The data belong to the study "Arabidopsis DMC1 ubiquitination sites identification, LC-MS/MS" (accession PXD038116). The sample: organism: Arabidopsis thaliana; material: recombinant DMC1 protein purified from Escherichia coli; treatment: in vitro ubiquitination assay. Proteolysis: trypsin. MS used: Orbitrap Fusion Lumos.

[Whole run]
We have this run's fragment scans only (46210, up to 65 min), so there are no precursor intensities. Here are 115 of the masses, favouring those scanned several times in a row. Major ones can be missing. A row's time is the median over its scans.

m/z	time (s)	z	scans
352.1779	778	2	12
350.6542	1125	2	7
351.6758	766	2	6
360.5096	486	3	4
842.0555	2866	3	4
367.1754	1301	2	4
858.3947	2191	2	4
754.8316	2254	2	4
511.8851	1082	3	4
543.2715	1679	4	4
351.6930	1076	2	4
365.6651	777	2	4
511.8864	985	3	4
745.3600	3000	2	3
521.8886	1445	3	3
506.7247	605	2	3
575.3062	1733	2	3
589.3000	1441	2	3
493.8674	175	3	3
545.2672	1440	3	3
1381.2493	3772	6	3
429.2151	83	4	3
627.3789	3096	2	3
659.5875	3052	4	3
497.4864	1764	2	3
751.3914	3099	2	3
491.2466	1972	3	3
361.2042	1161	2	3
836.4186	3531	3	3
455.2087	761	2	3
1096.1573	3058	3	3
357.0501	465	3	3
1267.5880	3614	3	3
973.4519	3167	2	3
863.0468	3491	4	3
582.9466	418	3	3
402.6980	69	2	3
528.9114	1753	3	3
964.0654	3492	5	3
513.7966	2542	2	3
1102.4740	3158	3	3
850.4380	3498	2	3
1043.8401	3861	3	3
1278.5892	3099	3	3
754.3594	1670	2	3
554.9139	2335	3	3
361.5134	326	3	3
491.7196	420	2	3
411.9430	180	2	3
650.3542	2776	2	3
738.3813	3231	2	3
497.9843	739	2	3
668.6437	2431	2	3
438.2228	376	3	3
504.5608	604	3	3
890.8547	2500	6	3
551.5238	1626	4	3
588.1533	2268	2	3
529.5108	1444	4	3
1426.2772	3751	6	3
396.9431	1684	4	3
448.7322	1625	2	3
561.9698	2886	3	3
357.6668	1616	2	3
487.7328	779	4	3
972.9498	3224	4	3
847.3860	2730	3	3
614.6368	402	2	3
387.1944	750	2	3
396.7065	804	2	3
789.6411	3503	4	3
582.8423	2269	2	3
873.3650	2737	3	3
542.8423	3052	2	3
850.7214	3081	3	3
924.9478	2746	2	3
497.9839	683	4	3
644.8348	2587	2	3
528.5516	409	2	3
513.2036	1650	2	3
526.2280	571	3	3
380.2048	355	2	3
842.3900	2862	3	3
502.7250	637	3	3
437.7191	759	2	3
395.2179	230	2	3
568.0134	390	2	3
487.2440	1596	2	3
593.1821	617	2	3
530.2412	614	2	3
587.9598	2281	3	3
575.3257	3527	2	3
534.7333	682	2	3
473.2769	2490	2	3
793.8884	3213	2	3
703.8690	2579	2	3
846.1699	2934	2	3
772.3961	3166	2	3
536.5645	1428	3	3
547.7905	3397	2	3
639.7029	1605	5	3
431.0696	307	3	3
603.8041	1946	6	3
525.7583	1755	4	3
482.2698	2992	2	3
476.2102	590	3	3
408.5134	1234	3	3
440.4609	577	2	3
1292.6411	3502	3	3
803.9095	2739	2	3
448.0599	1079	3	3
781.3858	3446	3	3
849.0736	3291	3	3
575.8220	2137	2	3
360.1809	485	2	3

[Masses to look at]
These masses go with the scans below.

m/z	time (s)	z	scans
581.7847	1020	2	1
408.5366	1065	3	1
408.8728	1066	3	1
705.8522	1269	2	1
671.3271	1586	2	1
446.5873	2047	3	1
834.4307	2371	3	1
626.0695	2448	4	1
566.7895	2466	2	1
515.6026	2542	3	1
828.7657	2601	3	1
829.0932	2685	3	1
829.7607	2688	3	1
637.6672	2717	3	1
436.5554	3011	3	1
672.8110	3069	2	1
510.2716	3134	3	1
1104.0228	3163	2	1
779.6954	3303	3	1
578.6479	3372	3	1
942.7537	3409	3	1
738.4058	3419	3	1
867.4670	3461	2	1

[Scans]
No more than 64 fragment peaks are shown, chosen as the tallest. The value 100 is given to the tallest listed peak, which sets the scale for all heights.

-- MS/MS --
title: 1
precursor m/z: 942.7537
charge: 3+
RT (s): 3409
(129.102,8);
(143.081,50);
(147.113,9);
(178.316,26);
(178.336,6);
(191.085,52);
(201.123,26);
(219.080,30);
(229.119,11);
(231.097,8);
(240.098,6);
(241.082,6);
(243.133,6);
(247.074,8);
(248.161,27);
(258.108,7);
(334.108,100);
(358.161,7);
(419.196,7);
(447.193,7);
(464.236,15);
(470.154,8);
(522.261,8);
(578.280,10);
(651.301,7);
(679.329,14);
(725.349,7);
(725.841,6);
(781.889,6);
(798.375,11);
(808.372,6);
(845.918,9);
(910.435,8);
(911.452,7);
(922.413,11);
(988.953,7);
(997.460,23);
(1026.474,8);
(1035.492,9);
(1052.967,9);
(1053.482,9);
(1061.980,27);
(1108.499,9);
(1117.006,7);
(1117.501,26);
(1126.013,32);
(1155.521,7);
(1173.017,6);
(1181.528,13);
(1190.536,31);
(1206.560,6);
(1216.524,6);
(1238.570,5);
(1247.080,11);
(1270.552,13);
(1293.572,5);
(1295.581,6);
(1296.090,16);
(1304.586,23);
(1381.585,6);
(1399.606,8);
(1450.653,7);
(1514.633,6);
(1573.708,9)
Peak assignments: 129.102 [y_1-18] | 147.113 [y_1] | 191.085 [a_2] | 201.123 [internal-DL-28] | 219.080 [b_2] | 229.119 [internal-DL] | 231.097 [internal-ET] | 240.098 [internal-EQ-18] | 243.133 [internal-LE] | 247.074 [internal-MD] | 248.161 [y_2] | 258.108 [internal-EQ] | 334.108 [b_3] | 358.161 [internal-DLE] | 419.196 [a_4] | 447.193 [b_4] | 464.236 [y_4] | 578.280 [y_5] | 679.329 [y_6] | 725.349 [y_12(2+)] | 781.889 [y_13(2+)] | 808.372 [y_7] | 845.918 [y_14(2+)] | 910.435 [y_15(2+)] | 922.413 [y_8] | 988.953 [y_16-17(2+)] | 997.460 [y_16(2+)] | 1035.492 [y_9] | 1052.967 [y_17-18(2+)] | 1053.482 [y_17-17(2+)] | 1061.980 [y_17(2+)] | 1117.006 [y_18-18(2+)] | 1117.501 [y_18-17(2+)] | 1126.013 [y_18(2+)] | 1173.017 [b_19-18(2+)] | 1181.528 [y_19-18(2+)] | 1190.536 [y_19(2+)] | 1216.524 [b_20-18(2+)] | 1238.570 [y_20-17(2+)] | 1247.080 [y_20(2+)] | 1293.572 [y_11] | 1295.581 [y_21-18(2+)] | 1296.090 [y_21-17(2+)] | 1304.586 [y_21(2+)]
Leading candidate: SMDLEQEC[+71.0371]EQLREELNETNSETK
How sure: secure

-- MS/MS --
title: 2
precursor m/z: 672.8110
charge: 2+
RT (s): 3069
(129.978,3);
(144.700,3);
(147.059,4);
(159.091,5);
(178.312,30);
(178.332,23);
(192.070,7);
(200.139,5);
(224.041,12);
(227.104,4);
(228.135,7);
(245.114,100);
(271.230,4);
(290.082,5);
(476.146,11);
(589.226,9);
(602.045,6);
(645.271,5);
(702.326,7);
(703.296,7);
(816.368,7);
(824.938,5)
Peak assignments: 147.059 [a_1] | 200.139 [internal-IN-28] | 227.104 [y_2-18] | 228.135 [internal-IN] | 245.114 [y_2] | 290.082 [b_2] | 476.146 [b_4] | 589.226 [b_5] | 702.326 [b_6] | 816.368 [b_7]
Leading candidate: C[+71.0371]DGEIINIGNPE
How sure: secure

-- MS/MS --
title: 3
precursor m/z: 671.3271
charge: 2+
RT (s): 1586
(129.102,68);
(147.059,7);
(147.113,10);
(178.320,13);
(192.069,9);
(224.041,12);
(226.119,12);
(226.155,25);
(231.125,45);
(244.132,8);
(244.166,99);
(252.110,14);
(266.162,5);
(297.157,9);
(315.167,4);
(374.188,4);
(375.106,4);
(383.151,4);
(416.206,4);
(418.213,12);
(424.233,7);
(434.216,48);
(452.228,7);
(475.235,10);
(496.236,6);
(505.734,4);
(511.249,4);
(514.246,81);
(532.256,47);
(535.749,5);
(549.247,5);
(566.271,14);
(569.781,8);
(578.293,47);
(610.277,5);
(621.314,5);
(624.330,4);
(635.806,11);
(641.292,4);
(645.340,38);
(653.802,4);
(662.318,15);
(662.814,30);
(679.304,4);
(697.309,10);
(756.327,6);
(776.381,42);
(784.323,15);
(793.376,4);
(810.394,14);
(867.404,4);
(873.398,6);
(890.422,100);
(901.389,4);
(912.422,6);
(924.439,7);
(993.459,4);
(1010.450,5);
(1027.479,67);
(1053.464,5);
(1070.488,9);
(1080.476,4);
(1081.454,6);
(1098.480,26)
Peak assignments: 129.102 [y_1-18] | 147.113 [y_1] | 226.155 [y_2-18] | 244.132 [internal-DK] | 244.166 [y_2] | 252.110 [internal-HN] | 266.162 [internal-KH] | 297.157 [b_3-18] | 315.167 [b_3] | 383.151 [internal-HNM] | 418.213 [y_3] | 424.233 [a_4] | 434.216 [b_8(2+)] | 452.228 [b_4] | 475.235 [y_4] | 496.236 [internal-HNML] | 505.734 [y_9-17(2+)] | 511.249 [internal-KHNM] | 514.246 [y_9(2+)] | 532.256 [y_5] | 549.247 [b_5-17] | 566.271 [b_5] | 569.781 [y_10-17(2+)] | 578.293 [y_10(2+)] | 635.806 [y_11(2+)] | 645.340 [y_6] | 662.318 [p-18(2+)] | 662.814 [p-17(2+)] | 679.304 [b_6-18] | 697.309 [b_6] | 776.381 [y_7] | 793.376 [b_7-17] | 810.394 [b_7] | 873.398 [y_8-17] | 890.422 [y_8] | 924.439 [b_9] | 1010.450 [y_9-17] | 1027.479 [y_9] | 1070.488 [a_10] | 1080.476 [b_10-18] | 1081.454 [b_10-17] | 1098.480 [b_10]
Leading candidate: ADKHNMLGGC[+71.0371]PK
How sure: secure

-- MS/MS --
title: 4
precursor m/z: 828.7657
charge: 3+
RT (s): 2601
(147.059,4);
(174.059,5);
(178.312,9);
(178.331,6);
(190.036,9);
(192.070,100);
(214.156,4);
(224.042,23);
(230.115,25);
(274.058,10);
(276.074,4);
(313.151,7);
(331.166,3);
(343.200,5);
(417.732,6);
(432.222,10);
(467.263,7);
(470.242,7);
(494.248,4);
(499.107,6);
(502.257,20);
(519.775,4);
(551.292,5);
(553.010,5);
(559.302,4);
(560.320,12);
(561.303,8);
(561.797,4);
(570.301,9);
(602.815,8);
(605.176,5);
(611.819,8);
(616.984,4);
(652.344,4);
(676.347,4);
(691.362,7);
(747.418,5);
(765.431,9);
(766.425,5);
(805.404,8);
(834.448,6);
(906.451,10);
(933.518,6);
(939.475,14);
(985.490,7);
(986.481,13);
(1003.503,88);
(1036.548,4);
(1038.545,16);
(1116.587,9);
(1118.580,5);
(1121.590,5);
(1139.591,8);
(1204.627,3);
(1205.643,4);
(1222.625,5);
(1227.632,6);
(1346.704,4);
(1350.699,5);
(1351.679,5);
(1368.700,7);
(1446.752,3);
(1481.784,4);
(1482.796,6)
Peak assignments: 230.115 [b_2] | 313.151 [internal-PTN] | 331.166 [internal-TTQ] | 343.200 [b_3] | 432.222 [y_5] | 470.242 [b_8(2+)] | 502.257 [y_10(2+)] | 519.775 [b_9(2+)] | 551.292 [b_5] | 560.320 [y_6] | 570.301 [b_10(2+)] | 611.819 [b_11-18(2+)] | 652.344 [b_6] | 676.347 [b_12-17(2+)] | 691.362 [y_7] | 747.418 [b_7-18] | 765.431 [b_7] | 805.404 [y_8] | 906.451 [y_9] | 939.475 [b_8] | 985.490 [y_10-18] | 986.481 [y_10-17] | 1003.503 [y_10] | 1038.545 [b_9] | 1116.587 [y_11] | 1121.590 [b_10-18] | 1139.591 [b_10] | 1222.625 [b_11-18] | 1227.632 [y_12-17] | 1350.699 [b_12-18] | 1351.679 [b_12-17] | 1368.700 [b_12] | 1446.752 [y_14] | 1481.784 [b_13] | 1482.796 [b_13 M+1]
Leading candidate: TQLAHTLC[+71.0371]VTTQLPTNMKGGNGK
How sure: secure

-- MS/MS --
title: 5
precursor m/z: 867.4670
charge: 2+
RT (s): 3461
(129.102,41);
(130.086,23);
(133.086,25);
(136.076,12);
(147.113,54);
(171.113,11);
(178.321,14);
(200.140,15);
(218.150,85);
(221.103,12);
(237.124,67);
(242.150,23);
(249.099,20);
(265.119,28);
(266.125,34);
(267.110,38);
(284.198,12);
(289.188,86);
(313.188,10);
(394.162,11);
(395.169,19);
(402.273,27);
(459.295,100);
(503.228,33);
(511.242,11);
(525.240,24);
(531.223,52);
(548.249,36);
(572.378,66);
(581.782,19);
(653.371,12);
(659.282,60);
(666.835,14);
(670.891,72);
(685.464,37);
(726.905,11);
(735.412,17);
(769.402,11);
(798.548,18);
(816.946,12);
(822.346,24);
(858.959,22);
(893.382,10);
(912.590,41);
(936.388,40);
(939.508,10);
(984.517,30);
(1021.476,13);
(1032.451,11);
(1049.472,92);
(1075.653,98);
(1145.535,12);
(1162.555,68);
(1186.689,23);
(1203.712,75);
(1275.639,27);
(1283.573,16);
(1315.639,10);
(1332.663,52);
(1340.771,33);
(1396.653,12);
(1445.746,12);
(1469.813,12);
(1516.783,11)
Peak assignments: 129.102 [y_1-18] | 130.086 [y_1-17] | 136.076 [immonium Y] | 147.113 [y_1] | 171.113 [internal-LG] | 200.140 [y_2-18] | 218.150 [y_2] | 237.124 [a_2] | 242.150 [internal-GLA] | 249.099 [internal-EH-18] | 265.119 [b_2] | 266.125 [internal-HQ] | 267.110 [internal-EH] | 284.198 [internal-LLG] | 289.188 [y_3] | 313.188 [internal-GLAA] | 394.162 [b_3] | 395.169 [internal-EHQ] | 402.273 [y_4] | 459.295 [y_5] | 503.228 [a_4] | 525.240 [b_8(2+)] | 531.223 [b_4] | 572.378 [y_6] | 581.782 [b_9(2+)] | 659.282 [b_5] | 666.835 [b_11(2+)] | 670.891 [y_12(2+)] | 685.464 [y_7] | 726.905 [y_13-17(2+)] | 735.412 [y_13(2+)] | 798.548 [y_8] | 816.946 [y_14(2+)] | 822.346 [b_6] | 858.959 [p-17(2+)] | 912.590 [y_9] | 936.388 [b_7] | 1021.476 [a_8] | 1032.451 [b_8-17] | 1049.472 [b_8] | 1075.653 [y_10] | 1145.535 [b_9-17] | 1162.555 [b_9] | 1186.689 [y_11-17] | 1203.712 [y_11] | 1275.639 [b_10] | 1315.639 [b_11-17] | 1332.663 [b_11] | 1340.771 [y_12] | 1445.746 [b_12] | 1469.813 [y_13] | 1516.783 [b_13]
Leading candidate: TYEHQYNLLLGLAAK
How sure: secure

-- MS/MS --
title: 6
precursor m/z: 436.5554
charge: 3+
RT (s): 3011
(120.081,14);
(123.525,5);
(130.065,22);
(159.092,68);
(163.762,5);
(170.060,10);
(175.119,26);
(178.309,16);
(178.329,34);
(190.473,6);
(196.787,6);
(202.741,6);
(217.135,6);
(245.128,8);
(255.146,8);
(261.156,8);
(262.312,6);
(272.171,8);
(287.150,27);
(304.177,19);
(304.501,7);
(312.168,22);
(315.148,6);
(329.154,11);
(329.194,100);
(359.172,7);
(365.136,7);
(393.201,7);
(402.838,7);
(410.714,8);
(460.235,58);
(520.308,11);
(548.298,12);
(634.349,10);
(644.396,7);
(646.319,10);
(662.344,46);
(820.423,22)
Peak assignments: 120.081 [immonium F] | 159.092 [immonium W] | 175.119 [y_1] | 217.135 [internal-PF-28] | 245.128 [internal-PF] | 255.146 [y_2-17] | 272.171 [y_2] | 287.150 [b_2-17] | 304.177 [b_2] | 312.168 [y_3-17] | 315.148 [y_5-17(2+)] | 329.194 [y_3] | 359.172 [internal-PFN] | 460.235 [y_4] | 548.298 [b_4] | 634.349 [a_5] | 646.319 [y_5] | 662.344 [b_5]
Leading candidate: FRPFNWMGPR
How sure: secure

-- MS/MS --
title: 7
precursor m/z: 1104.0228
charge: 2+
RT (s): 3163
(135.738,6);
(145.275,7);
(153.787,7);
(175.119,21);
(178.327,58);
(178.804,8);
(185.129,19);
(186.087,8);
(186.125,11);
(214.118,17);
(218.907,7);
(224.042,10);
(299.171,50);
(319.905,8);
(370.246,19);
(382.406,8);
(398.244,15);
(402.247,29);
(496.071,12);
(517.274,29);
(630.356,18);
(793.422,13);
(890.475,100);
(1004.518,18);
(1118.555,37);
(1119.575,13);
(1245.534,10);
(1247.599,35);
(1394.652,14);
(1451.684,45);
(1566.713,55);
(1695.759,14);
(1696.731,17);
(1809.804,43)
Peak assignments: 175.119 [y_1] | 185.129 [b_2] | 186.087 [internal-AN] | 186.125 [internal-NV-28] | 214.118 [internal-NV] | 299.171 [b_3] | 370.246 [a_4] | 398.244 [b_4] | 402.247 [y_3] | 517.274 [y_4] | 630.356 [y_5] | 793.422 [y_6] | 890.475 [y_7] | 1004.518 [y_8] | 1118.555 [y_9] | 1247.599 [y_10] | 1394.652 [y_11] | 1451.684 [y_12] | 1566.713 [y_13] | 1695.759 [y_14] | 1809.804 [y_15]
Leading candidate: IANVNEDGFENNPYLDQVR
How sure: secure

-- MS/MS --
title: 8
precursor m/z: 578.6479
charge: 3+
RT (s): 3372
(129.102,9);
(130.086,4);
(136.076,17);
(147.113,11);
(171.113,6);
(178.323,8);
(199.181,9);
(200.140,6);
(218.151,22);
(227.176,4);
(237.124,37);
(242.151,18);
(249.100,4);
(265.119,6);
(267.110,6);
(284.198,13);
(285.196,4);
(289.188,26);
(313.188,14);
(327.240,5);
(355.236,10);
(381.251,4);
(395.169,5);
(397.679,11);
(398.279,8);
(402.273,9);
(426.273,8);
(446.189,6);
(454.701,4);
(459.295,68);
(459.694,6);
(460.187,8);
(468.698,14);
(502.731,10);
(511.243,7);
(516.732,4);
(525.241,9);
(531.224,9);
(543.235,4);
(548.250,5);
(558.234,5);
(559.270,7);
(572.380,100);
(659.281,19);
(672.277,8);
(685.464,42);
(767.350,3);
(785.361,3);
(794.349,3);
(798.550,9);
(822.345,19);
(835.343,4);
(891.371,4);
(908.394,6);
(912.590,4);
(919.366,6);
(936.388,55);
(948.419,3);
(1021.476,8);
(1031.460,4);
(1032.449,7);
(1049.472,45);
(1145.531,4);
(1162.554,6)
The same neutral mass as scan 5, at another charge. Recurring here: that scan's y_2, y_3, y_4, y_5, y_6, y_7, y_8 and y_9.
Peak assignments: 129.102 [y_1-18] | 130.086 [y_1-17] | 136.076 [immonium Y] | 147.113 [y_1] | 171.113 [internal-LG] | 199.181 [internal-LL-28] | 200.140 [y_2-18] | 218.151 [y_2] | 227.176 [internal-LL] | 237.124 [a_2] | 242.151 [internal-GLA] | 249.100 [internal-EH-18] | 265.119 [b_2] | 267.110 [internal-EH] | 284.198 [internal-LLG] | 289.188 [y_3] | 313.188 [internal-GLAA] | 355.236 [internal-LGLA] | 395.169 [internal-EHQ] | 402.273 [y_4] | 459.295 [y_5] | 459.694 [b_7-18(2+)] | 460.187 [b_7-17(2+)] | 468.698 [b_7(2+)] | 516.732 [b_8-17(2+)] | 525.241 [b_8(2+)] | 531.224 [b_4] | 543.235 [internal-HQYN] | 558.234 [internal-YEHQ] | 572.380 [y_6] | 659.281 [b_5] | 685.464 [y_7] | 794.349 [a_6] | 798.550 [y_8] | 822.345 [b_6] | 908.394 [a_7] | 912.590 [y_9] | 919.366 [b_7-17] | 936.388 [b_7] | 1021.476 [a_8] | 1031.460 [b_8-18] | 1032.449 [b_8-17] | 1049.472 [b_8] | 1145.531 [b_9-17] | 1162.554 [b_9]
Leading candidate: TYEHQYNLLLGLAAK
How sure: secure

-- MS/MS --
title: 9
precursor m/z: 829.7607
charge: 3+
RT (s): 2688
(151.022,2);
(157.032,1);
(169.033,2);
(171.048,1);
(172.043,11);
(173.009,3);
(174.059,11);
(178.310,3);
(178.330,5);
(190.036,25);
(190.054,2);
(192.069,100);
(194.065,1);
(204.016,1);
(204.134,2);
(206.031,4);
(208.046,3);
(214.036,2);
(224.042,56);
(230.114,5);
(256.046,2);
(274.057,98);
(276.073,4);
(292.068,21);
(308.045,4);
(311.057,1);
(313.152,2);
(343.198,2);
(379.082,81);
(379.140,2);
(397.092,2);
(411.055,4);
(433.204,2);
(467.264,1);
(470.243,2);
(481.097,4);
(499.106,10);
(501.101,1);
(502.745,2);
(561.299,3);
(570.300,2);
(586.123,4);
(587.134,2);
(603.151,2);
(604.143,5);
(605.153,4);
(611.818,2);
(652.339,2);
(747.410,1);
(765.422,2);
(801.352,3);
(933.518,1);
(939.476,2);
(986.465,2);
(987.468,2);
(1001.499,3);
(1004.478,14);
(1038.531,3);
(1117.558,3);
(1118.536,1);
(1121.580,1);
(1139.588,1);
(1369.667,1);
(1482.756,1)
Peak assignments: 204.134 [y_2] | 230.114 [b_2] | 343.198 [b_3] | 433.204 [y_5] | 470.243 [b_8(2+)] | 502.745 [y_10(2+)] | 561.299 [y_6] | 570.300 [b_10(2+)] | 611.818 [b_11-18(2+)] | 652.339 [b_6] | 747.410 [b_7-18] | 765.422 [b_7] | 939.476 [b_8] | 986.465 [y_10-18] | 987.468 [y_10-17] | 1004.478 [y_10] | 1038.531 [b_9] | 1117.558 [y_11] | 1121.580 [b_10-18] | 1139.588 [b_10]
Leading candidate: TQLAHTLC[+71.0371]VTTQLPTNMKGGN[+0.9840]GK isolated at M+2
How sure: favoured

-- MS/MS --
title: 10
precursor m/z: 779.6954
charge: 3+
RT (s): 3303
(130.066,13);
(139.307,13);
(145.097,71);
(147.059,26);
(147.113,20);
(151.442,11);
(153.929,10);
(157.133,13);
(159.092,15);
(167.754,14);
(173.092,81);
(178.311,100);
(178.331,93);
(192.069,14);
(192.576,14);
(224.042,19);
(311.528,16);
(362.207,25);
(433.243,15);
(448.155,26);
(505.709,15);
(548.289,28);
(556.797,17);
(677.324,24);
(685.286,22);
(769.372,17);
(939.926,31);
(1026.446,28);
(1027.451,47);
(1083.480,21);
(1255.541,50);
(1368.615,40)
Peak assignments: 145.097 [a_2] | 147.113 [y_1] | 159.092 [immonium W] | 173.092 [b_2] | 362.207 [y_3] | 548.289 [y_4] | 677.324 [y_5] | 1026.446 [y_16(2+)] | 1255.541 [y_9] | 1368.615 [y_10]
Leading candidate: TAIC[+71.0371]GTDVHIYNWDEWSQK
How sure: probable

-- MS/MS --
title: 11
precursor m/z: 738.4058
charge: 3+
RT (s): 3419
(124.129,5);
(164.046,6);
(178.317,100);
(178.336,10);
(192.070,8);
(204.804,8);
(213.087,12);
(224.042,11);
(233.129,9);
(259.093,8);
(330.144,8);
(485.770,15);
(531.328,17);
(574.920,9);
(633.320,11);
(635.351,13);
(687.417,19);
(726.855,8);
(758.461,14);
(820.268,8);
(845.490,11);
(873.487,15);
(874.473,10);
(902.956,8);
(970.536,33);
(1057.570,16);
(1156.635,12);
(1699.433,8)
Peak assignments: 213.087 [internal-PD] | 485.770 [y_10(2+)] | 531.328 [y_5] | 635.351 [b_6] | 687.417 [y_7] | 758.461 [y_8] | 845.490 [b_8] | 873.487 [y_9] | 970.536 [y_10] | 1057.570 [b_10] | 1156.635 [b_11]
Leading candidate: IDGVLHPLPDVSPDAGVALTAR
How sure: probable

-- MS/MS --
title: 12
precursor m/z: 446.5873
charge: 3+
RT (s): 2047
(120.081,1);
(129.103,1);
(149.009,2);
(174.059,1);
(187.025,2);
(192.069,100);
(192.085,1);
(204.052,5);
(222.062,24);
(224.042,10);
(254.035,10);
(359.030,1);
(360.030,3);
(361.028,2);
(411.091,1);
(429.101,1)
Peak assignments: no ion series assigned
Leading candidate: not identified

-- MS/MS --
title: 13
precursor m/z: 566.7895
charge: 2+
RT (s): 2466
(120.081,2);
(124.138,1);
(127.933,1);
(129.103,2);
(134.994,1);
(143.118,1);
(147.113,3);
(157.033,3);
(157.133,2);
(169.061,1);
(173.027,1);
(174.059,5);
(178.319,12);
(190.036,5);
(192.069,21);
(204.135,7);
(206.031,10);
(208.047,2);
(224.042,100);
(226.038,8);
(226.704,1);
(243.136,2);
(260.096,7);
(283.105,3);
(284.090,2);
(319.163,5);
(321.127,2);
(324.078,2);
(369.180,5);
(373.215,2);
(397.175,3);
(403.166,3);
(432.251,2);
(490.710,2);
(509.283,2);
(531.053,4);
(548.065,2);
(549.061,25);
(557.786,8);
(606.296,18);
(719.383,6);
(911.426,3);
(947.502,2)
Peak assignments: 129.103 [y_1-18] | 147.113 [y_1] | 169.061 [b_2-17] | 204.135 [y_2] | 283.105 [b_3-18] | 284.090 [b_3-17] | 319.163 [y_3] | 397.175 [b_4-17] | 403.166 [internal-C[+71.0371]LD] | 432.251 [y_4] | 509.283 [b_5-18] | 557.786 [p-18(2+)] | 606.296 [y_5] | 719.383 [y_6] | 911.426 [b_8-18] | 947.502 [y_8]
Leading candidate: QGDLIC[+71.0371]LDGK
How sure: secure

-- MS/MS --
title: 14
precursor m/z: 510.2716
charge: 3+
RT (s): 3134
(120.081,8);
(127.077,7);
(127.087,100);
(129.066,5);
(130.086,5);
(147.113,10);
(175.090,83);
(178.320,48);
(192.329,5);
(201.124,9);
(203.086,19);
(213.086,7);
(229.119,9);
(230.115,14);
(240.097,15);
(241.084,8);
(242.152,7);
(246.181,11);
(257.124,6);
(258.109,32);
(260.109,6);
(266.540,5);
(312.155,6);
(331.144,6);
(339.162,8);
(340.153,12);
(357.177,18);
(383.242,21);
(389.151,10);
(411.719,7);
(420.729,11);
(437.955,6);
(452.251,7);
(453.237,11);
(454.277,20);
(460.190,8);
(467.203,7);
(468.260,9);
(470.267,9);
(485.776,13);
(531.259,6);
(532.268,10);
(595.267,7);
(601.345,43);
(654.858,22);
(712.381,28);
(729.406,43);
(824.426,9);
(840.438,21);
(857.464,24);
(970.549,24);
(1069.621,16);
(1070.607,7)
Peak assignments: 120.081 [immonium F] | 130.086 [y_1-17] | 147.113 [y_1] | 175.090 [a_2] | 201.124 [internal-EV-28] | 203.086 [b_2] | 229.119 [internal-EV] | 230.115 [internal-QE-28] | 240.097 [internal-QE-18] | 242.152 [internal-LQ] | 246.181 [y_2] | 257.124 [internal-QQ] | 258.109 [internal-QE] | 260.109 [internal-MQ] | 331.144 [b_3] | 357.177 [internal-QEV] | 383.242 [y_3] | 389.151 [internal-MQE] | 454.277 [y_4] | 460.190 [b_4] | 485.776 [y_8(2+)] | 601.345 [y_5] | 654.858 [y_11-18(2+)] | 712.381 [y_6-17] | 729.406 [y_6] | 840.438 [y_7-17] | 857.464 [y_7] | 970.549 [y_8] | 1069.621 [y_9]
Leading candidate: AMQEVLQQFAHVK
How sure: secure

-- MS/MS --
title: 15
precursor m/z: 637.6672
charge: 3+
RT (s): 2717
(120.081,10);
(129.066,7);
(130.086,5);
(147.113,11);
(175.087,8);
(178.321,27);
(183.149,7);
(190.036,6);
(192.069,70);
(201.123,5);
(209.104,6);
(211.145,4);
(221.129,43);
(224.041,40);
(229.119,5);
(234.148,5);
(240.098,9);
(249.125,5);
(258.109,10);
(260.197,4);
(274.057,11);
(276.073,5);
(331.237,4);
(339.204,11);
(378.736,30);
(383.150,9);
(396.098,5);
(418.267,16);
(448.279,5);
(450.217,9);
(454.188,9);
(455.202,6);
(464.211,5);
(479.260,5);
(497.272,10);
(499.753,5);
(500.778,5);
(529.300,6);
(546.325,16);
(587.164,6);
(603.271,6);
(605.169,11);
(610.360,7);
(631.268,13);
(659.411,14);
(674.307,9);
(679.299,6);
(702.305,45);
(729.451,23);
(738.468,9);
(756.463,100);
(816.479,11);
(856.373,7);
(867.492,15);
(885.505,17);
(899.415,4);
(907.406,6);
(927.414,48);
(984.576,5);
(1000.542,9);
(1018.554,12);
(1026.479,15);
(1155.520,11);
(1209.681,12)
Peak assignments: 120.081 [immonium F] | 129.066 [internal-GA] | 130.086 [y_1-17] | 147.113 [y_1] | 183.149 [internal-PL-28] | 201.123 [y_4-17(2+)] | 209.104 [internal-AH] | 211.145 [internal-PL] | 221.129 [a_2] | 229.119 [internal-VE] | 249.125 [b_2] | 260.197 [y_2] | 331.237 [y_3] | 339.204 [internal-PLQ] | 378.736 [y_7(2+)] | 383.150 [internal-C[+71.0371]AH] | 418.267 [y_4] | 454.188 [internal-C[+71.0371]AHA] | 455.202 [b_9-18(2+)] | 464.211 [b_9(2+)] | 497.272 [internal-PLQSA] | 529.300 [y_5-17] | 546.325 [y_5] | 603.271 [a_5] | 610.360 [internal-PLQSAI] | 631.268 [b_5] | 659.411 [y_6] | 674.307 [a_6] | 702.305 [b_6] | 756.463 [y_7] | 856.373 [b_8] | 867.492 [y_8-18] | 885.505 [y_8] | 899.415 [a_9] | 927.414 [b_9] | 984.576 [y_9] | 1026.479 [b_10] | 1155.520 [b_11] | 1209.681 [y_12]
Leading candidate: TFC[+71.0371]AHAPGAVEPLQSAIK
How sure: secure

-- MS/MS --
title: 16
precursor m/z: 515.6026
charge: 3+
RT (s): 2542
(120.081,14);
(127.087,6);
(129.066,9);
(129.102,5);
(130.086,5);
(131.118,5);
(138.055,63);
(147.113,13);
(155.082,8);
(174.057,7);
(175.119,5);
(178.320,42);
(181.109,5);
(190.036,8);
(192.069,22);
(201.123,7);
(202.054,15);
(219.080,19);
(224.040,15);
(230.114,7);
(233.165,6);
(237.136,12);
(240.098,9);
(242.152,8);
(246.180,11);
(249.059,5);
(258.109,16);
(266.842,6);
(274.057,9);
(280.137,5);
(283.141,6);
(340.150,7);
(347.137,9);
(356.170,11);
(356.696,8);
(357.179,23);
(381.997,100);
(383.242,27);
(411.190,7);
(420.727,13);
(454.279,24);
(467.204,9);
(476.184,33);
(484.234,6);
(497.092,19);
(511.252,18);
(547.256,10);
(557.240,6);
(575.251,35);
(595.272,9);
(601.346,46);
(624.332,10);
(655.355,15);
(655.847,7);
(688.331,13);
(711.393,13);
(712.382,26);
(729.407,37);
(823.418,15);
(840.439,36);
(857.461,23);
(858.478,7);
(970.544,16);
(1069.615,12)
Compared with scan 14, the neutral mass is about 15.99 Da heavier. Recurring here: scan 14's y_2, y_3, y_4, y_5, y_6, y_7, y_8 and y_9. Shifted by that mass: scan 14's b_2 to 219.080, b_3 to 347.137, b_4 to 476.184.
Peak assignments: 120.081 [immonium F] | 129.102 [y_1-18] | 130.086 [y_1-17] | 147.113 [y_1] | 155.082 [b_2-64] | 219.080 [b_2] | 230.114 [internal-QE-28] | 237.136 [internal-HV] | 240.098 [internal-QE-18] | 242.152 [internal-LQ] | 246.180 [y_2] | 258.109 [internal-QE] | 283.141 [b_3-64] | 347.137 [b_3] | 356.170 [internal-FAH] | 356.696 [y_6-17(2+)] | 357.179 [internal-QEV] | 383.242 [y_3] | 420.727 [y_7-17(2+)] | 454.279 [y_4] | 476.184 [b_4] | 484.234 [internal-QFAH] | 511.252 [b_5-64] | 547.256 [a_5] | 557.240 [b_5-18] | 575.251 [b_5] | 601.346 [y_5] | 624.332 [b_6-64] | 655.355 [y_11-17(2+)] | 688.331 [b_6] | 712.382 [y_6-17] | 729.407 [y_6] | 840.439 [y_7-17] | 857.461 [y_7] | 970.544 [y_8] | 1069.615 [y_9]
Leading candidate: AM[+15.9949]QEVLQQFAHVK
How sure: secure

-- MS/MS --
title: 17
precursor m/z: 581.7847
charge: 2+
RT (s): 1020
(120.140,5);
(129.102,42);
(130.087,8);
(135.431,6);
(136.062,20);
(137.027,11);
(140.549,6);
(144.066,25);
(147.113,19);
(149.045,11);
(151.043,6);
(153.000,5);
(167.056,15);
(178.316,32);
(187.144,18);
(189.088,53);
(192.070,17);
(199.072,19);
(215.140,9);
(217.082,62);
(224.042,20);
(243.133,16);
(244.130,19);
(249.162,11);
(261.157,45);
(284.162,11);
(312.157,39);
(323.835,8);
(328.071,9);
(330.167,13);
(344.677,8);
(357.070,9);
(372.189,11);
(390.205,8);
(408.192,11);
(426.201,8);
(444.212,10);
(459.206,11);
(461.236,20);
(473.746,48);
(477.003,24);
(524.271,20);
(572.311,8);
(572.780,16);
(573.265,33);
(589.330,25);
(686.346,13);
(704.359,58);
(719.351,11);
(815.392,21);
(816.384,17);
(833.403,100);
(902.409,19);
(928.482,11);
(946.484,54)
Peak assignments: 129.102 [y_1-18] | 130.087 [y_1-17] | 147.113 [y_1] | 187.144 [internal-TL-28] | 189.088 [a_2] | 199.072 [b_2-18] | 215.140 [internal-TL] | 217.082 [b_2] | 243.133 [internal-LE] | 244.130 [y_2-17] | 261.157 [y_2] | 312.157 [b_3-18] | 330.167 [b_3] | 372.189 [y_3-18] | 390.205 [y_3] | 444.212 [y_4-17] | 459.206 [b_4] | 461.236 [y_4] | 473.746 [y_8(2+)] | 524.271 [y_9(2+)] | 572.311 [y_5-17] | 572.780 [p-18(2+)] | 573.265 [p-17(2+)] | 589.330 [y_5] | 686.346 [y_6-18] | 704.359 [y_6] | 815.392 [y_7-18] | 816.384 [y_7-17] | 833.403 [y_7] | 902.409 [b_8] | 928.482 [y_8-18] | 946.484 [y_8]
Leading candidate: DTLEDKAENK
How sure: secure

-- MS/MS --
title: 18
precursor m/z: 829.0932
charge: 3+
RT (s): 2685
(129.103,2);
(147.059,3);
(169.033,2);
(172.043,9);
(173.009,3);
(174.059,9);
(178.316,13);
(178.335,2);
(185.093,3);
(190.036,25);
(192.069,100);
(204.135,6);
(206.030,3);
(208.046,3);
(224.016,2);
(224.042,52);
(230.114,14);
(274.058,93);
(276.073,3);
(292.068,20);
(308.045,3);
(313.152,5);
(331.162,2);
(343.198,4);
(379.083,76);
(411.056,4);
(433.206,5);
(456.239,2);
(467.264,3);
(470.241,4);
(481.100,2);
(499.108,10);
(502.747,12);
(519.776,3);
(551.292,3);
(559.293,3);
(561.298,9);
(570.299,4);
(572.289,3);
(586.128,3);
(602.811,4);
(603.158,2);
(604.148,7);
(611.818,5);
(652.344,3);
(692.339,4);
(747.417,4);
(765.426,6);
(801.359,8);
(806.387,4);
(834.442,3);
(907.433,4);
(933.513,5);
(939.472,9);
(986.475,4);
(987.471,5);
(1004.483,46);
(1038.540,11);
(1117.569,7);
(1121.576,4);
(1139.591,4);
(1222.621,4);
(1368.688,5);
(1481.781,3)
Against scan 4, the neutral mass is about 0.98 Da heavier. Recurring here: that scan's b_8, b_8(2+), b_9, b_9(2+), b_10, b_10(2+), b_12 and b_13. Shifted by that mass: scan 4's y_5 to 433.206, y_6 to 561.298, y_7 to 692.339, y_8 to 806.387, y_9 to 907.433.
Peak assignments: 129.103 [y_1-18] | 204.135 [y_2] | 230.114 [b_2] | 313.152 [internal-PTN] | 331.162 [internal-TTQ] | 343.198 [b_3] | 433.206 [y_5] | 470.241 [b_8(2+)] | 502.747 [y_10(2+)] | 519.776 [b_9(2+)] | 551.292 [b_5] | 559.293 [y_11(2+)] | 561.298 [y_6] | 570.299 [b_10(2+)] | 572.289 [internal-PTNMK] | 611.818 [b_11-18(2+)] | 652.344 [b_6] | 692.339 [y_7] | 747.417 [b_7-18] | 765.426 [b_7] | 806.387 [y_8] | 907.433 [y_9] | 939.472 [b_8] | 986.475 [y_10-18] | 987.471 [y_10-18 M+1] | 1004.483 [y_10] | 1038.540 [b_9] | 1117.569 [y_11] | 1121.576 [b_10-18] | 1139.591 [b_10] | 1222.621 [b_11-18] | 1368.688 [b_12] | 1481.781 [b_13]
Leading candidate: TQLAHTLC[+71.0371]VTTQLPTNMKGGN[+0.9840]GK
How sure: probable

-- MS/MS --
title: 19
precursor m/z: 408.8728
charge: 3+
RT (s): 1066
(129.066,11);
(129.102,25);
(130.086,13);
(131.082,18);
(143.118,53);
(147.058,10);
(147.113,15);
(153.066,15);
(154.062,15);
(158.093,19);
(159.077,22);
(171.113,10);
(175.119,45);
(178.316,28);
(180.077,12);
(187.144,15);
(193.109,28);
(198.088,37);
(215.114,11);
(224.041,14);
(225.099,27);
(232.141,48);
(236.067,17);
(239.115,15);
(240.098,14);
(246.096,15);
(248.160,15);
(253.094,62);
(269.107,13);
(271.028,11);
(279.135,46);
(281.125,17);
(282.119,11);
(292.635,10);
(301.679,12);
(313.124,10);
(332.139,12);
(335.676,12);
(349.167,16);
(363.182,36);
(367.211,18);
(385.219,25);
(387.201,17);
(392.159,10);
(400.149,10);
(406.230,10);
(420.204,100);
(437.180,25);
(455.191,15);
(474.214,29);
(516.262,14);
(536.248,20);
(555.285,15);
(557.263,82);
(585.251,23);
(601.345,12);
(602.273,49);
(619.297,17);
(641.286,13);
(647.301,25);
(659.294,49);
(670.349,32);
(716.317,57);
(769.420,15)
Peak assignments: 158.093 [y_1-17] | 175.119 [y_1] | 225.099 [a_2] | 253.094 [b_2] | 279.135 [y_4(2+)] | 332.139 [y_2-17] | 335.676 [y_5(2+)] | 349.167 [y_2] | 420.204 [y_3] | 437.180 [b_4-18] | 455.191 [b_4] | 536.248 [b_5-18] | 557.263 [y_4] | 670.349 [y_5] | 769.420 [y_6]
Leading candidate: DHTTVLHAC[+71.0371]R isolated at M+1
How sure: secure

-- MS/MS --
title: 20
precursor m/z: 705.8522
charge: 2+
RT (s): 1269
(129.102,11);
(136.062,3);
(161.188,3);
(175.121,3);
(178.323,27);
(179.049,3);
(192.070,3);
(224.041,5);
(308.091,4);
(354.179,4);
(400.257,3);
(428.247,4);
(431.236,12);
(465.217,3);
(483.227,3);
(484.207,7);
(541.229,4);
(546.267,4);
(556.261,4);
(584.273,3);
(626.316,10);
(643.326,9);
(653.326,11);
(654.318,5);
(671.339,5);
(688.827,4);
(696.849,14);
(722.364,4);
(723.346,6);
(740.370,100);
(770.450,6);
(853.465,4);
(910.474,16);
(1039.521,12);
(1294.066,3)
Peak assignments: 175.121 [y_1] | 354.179 [b_3-18] | 431.236 [y_3] | 483.227 [b_4-18] | 484.207 [b_4-17] | 541.229 [b_5-17] | 546.267 [y_4] | 643.326 [y_5] | 653.326 [b_6-18] | 654.318 [b_6-17] | 671.339 [b_6] | 696.849 [p-18(2+)] | 722.364 [y_6-18] | 723.346 [y_6-17] | 740.370 [y_6] | 853.465 [y_7] | 910.474 [y_8] | 1039.521 [y_9]
Leading candidate: QDKEGIPPDQQR
How sure: secure

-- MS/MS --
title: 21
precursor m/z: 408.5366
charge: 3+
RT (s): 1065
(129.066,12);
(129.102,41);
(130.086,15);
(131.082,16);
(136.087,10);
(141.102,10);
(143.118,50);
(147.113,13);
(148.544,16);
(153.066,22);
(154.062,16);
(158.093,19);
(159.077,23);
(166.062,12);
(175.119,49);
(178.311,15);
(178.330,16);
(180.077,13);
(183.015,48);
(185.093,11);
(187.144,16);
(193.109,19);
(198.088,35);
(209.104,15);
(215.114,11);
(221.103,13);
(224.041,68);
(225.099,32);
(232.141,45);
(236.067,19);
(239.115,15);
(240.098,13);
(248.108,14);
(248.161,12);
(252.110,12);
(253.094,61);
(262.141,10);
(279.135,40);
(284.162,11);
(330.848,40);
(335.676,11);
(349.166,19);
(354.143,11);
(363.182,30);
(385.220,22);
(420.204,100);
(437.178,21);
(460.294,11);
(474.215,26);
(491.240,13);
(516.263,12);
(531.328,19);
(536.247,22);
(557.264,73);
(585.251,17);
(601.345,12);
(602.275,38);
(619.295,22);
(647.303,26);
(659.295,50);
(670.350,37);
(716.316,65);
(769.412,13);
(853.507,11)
Peak assignments: 158.093 [y_1-17] | 175.119 [y_1] | 225.099 [a_2] | 253.094 [b_2] | 279.135 [y_4(2+)] | 335.676 [y_5(2+)] | 349.166 [y_2] | 354.143 [b_3] | 420.204 [y_3] | 437.178 [b_4-18] | 536.247 [b_5-18] | 557.264 [y_4] | 670.350 [y_5] | 769.412 [y_6]
Leading candidate: DHTTVLHAC[+71.0371]R
How sure: secure

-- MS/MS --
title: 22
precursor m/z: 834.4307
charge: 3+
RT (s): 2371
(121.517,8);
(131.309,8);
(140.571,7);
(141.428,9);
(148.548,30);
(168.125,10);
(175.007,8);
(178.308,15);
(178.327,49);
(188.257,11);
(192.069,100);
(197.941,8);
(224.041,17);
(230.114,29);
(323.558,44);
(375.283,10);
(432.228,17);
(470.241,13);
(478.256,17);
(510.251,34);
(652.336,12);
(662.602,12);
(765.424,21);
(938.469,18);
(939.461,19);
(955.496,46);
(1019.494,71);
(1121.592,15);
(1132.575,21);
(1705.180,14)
Peak assignments: 230.114 [b_2] | 432.228 [y_5] | 470.241 [b_8(2+)] | 510.251 [y_10(2+)] | 652.336 [b_6] | 765.424 [b_7] | 939.461 [b_8] | 955.496 [y_10-64] | 1019.494 [y_10] | 1121.592 [b_10-18] | 1132.575 [y_11]
Leading candidate: TQLAHTLC[+71.0371]VTTQLPTNM[+15.9949]KGGNGK isolated at M+1
How sure: probable

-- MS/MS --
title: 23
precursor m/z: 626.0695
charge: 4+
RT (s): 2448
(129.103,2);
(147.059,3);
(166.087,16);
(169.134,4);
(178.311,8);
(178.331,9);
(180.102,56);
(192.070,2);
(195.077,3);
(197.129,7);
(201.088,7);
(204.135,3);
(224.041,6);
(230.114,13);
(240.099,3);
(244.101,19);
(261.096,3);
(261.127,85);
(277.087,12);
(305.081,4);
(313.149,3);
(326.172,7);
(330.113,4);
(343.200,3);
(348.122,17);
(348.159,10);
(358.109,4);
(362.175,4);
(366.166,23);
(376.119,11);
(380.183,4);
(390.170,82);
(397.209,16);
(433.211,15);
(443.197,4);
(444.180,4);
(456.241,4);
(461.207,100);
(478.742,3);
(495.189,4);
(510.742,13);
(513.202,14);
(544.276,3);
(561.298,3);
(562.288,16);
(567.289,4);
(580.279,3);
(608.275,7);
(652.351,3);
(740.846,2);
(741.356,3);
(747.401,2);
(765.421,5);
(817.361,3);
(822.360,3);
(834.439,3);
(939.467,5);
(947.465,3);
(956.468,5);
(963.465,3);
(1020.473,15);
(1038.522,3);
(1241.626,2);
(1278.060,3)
Against scan 18, the neutral mass is about 15.99 Da heavier. Shared peaks include that scan's b_3, b_6, b_7, b_8, b_9, y_2, y_5 and y_6. Moved by the same mass, divided by the ion's charge: scan 18's y_10 to 1020.473, y_10(2+) to 510.742, y_11(2+) to 567.289.
Peak assignments: 129.103 [y_1-18] | 204.135 [y_2] | 230.114 [b_2] | 326.172 [b_3-17] | 343.200 [b_3] | 397.209 [b_4-17] | 433.211 [y_5] | 478.742 [y_10-64(2+)] | 510.742 [y_10(2+)] | 544.276 [y_6-17] | 561.298 [y_6] | 567.289 [y_11(2+)] | 652.351 [b_6] | 747.401 [b_7-18] | 765.421 [b_7] | 939.467 [b_8] | 1020.473 [y_10] | 1038.522 [b_9]
Leading candidate: TQLAHTLC[+71.0371]VTTQLPTNM[+15.9949]KGGN[+0.9840]GK
How sure: probable

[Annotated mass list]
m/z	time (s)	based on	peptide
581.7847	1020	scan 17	DTLEDKAENK
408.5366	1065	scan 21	DHTTVLHAC[+71.0371]R
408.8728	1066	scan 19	DHTTVLHAC[+71.0371]R isolated at M+1
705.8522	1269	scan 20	QDKEGIPPDQQR
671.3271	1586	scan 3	ADKHNMLGGC[+71.0371]PK
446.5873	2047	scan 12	unassigned
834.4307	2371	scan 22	TQLAHTLC[+71.0371]VTTQLPTNM[+15.9949]KGGNGK isolated at M+1
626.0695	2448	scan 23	TQLAHTLC[+71.0371]VTTQLPTNM[+15.9949]KGGN[+0.9840]GK
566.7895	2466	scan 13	QGDLIC[+71.0371]LDGK
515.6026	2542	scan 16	AM[+15.9949]QEVLQQFAHVK
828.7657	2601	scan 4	TQLAHTLC[+71.0371]VTTQLPTNMKGGNGK
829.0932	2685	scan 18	TQLAHTLC[+71.0371]VTTQLPTNMKGGN[+0.9840]GK
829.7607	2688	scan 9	TQLAHTLC[+71.0371]VTTQLPTNMKGGN[+0.9840]GK isolated at M+2 (uncertain)
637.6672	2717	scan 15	TFC[+71.0371]AHAPGAVEPLQSAIK
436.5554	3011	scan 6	FRPFNWMGPR
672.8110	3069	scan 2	C[+71.0371]DGEIINIGNPE
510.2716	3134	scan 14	AMQEVLQQFAHVK
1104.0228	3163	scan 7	IANVNEDGFENNPYLDQVR
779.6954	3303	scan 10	TAIC[+71.0371]GTDVHIYNWDEWSQK
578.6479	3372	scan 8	TYEHQYNLLLGLAAK
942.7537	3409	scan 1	SMDLEQEC[+71.0371]EQLREELNETNSETK
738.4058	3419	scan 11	IDGVLHPLPDVSPDAGVALTAR
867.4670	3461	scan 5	TYEHQYNLLLGLAAK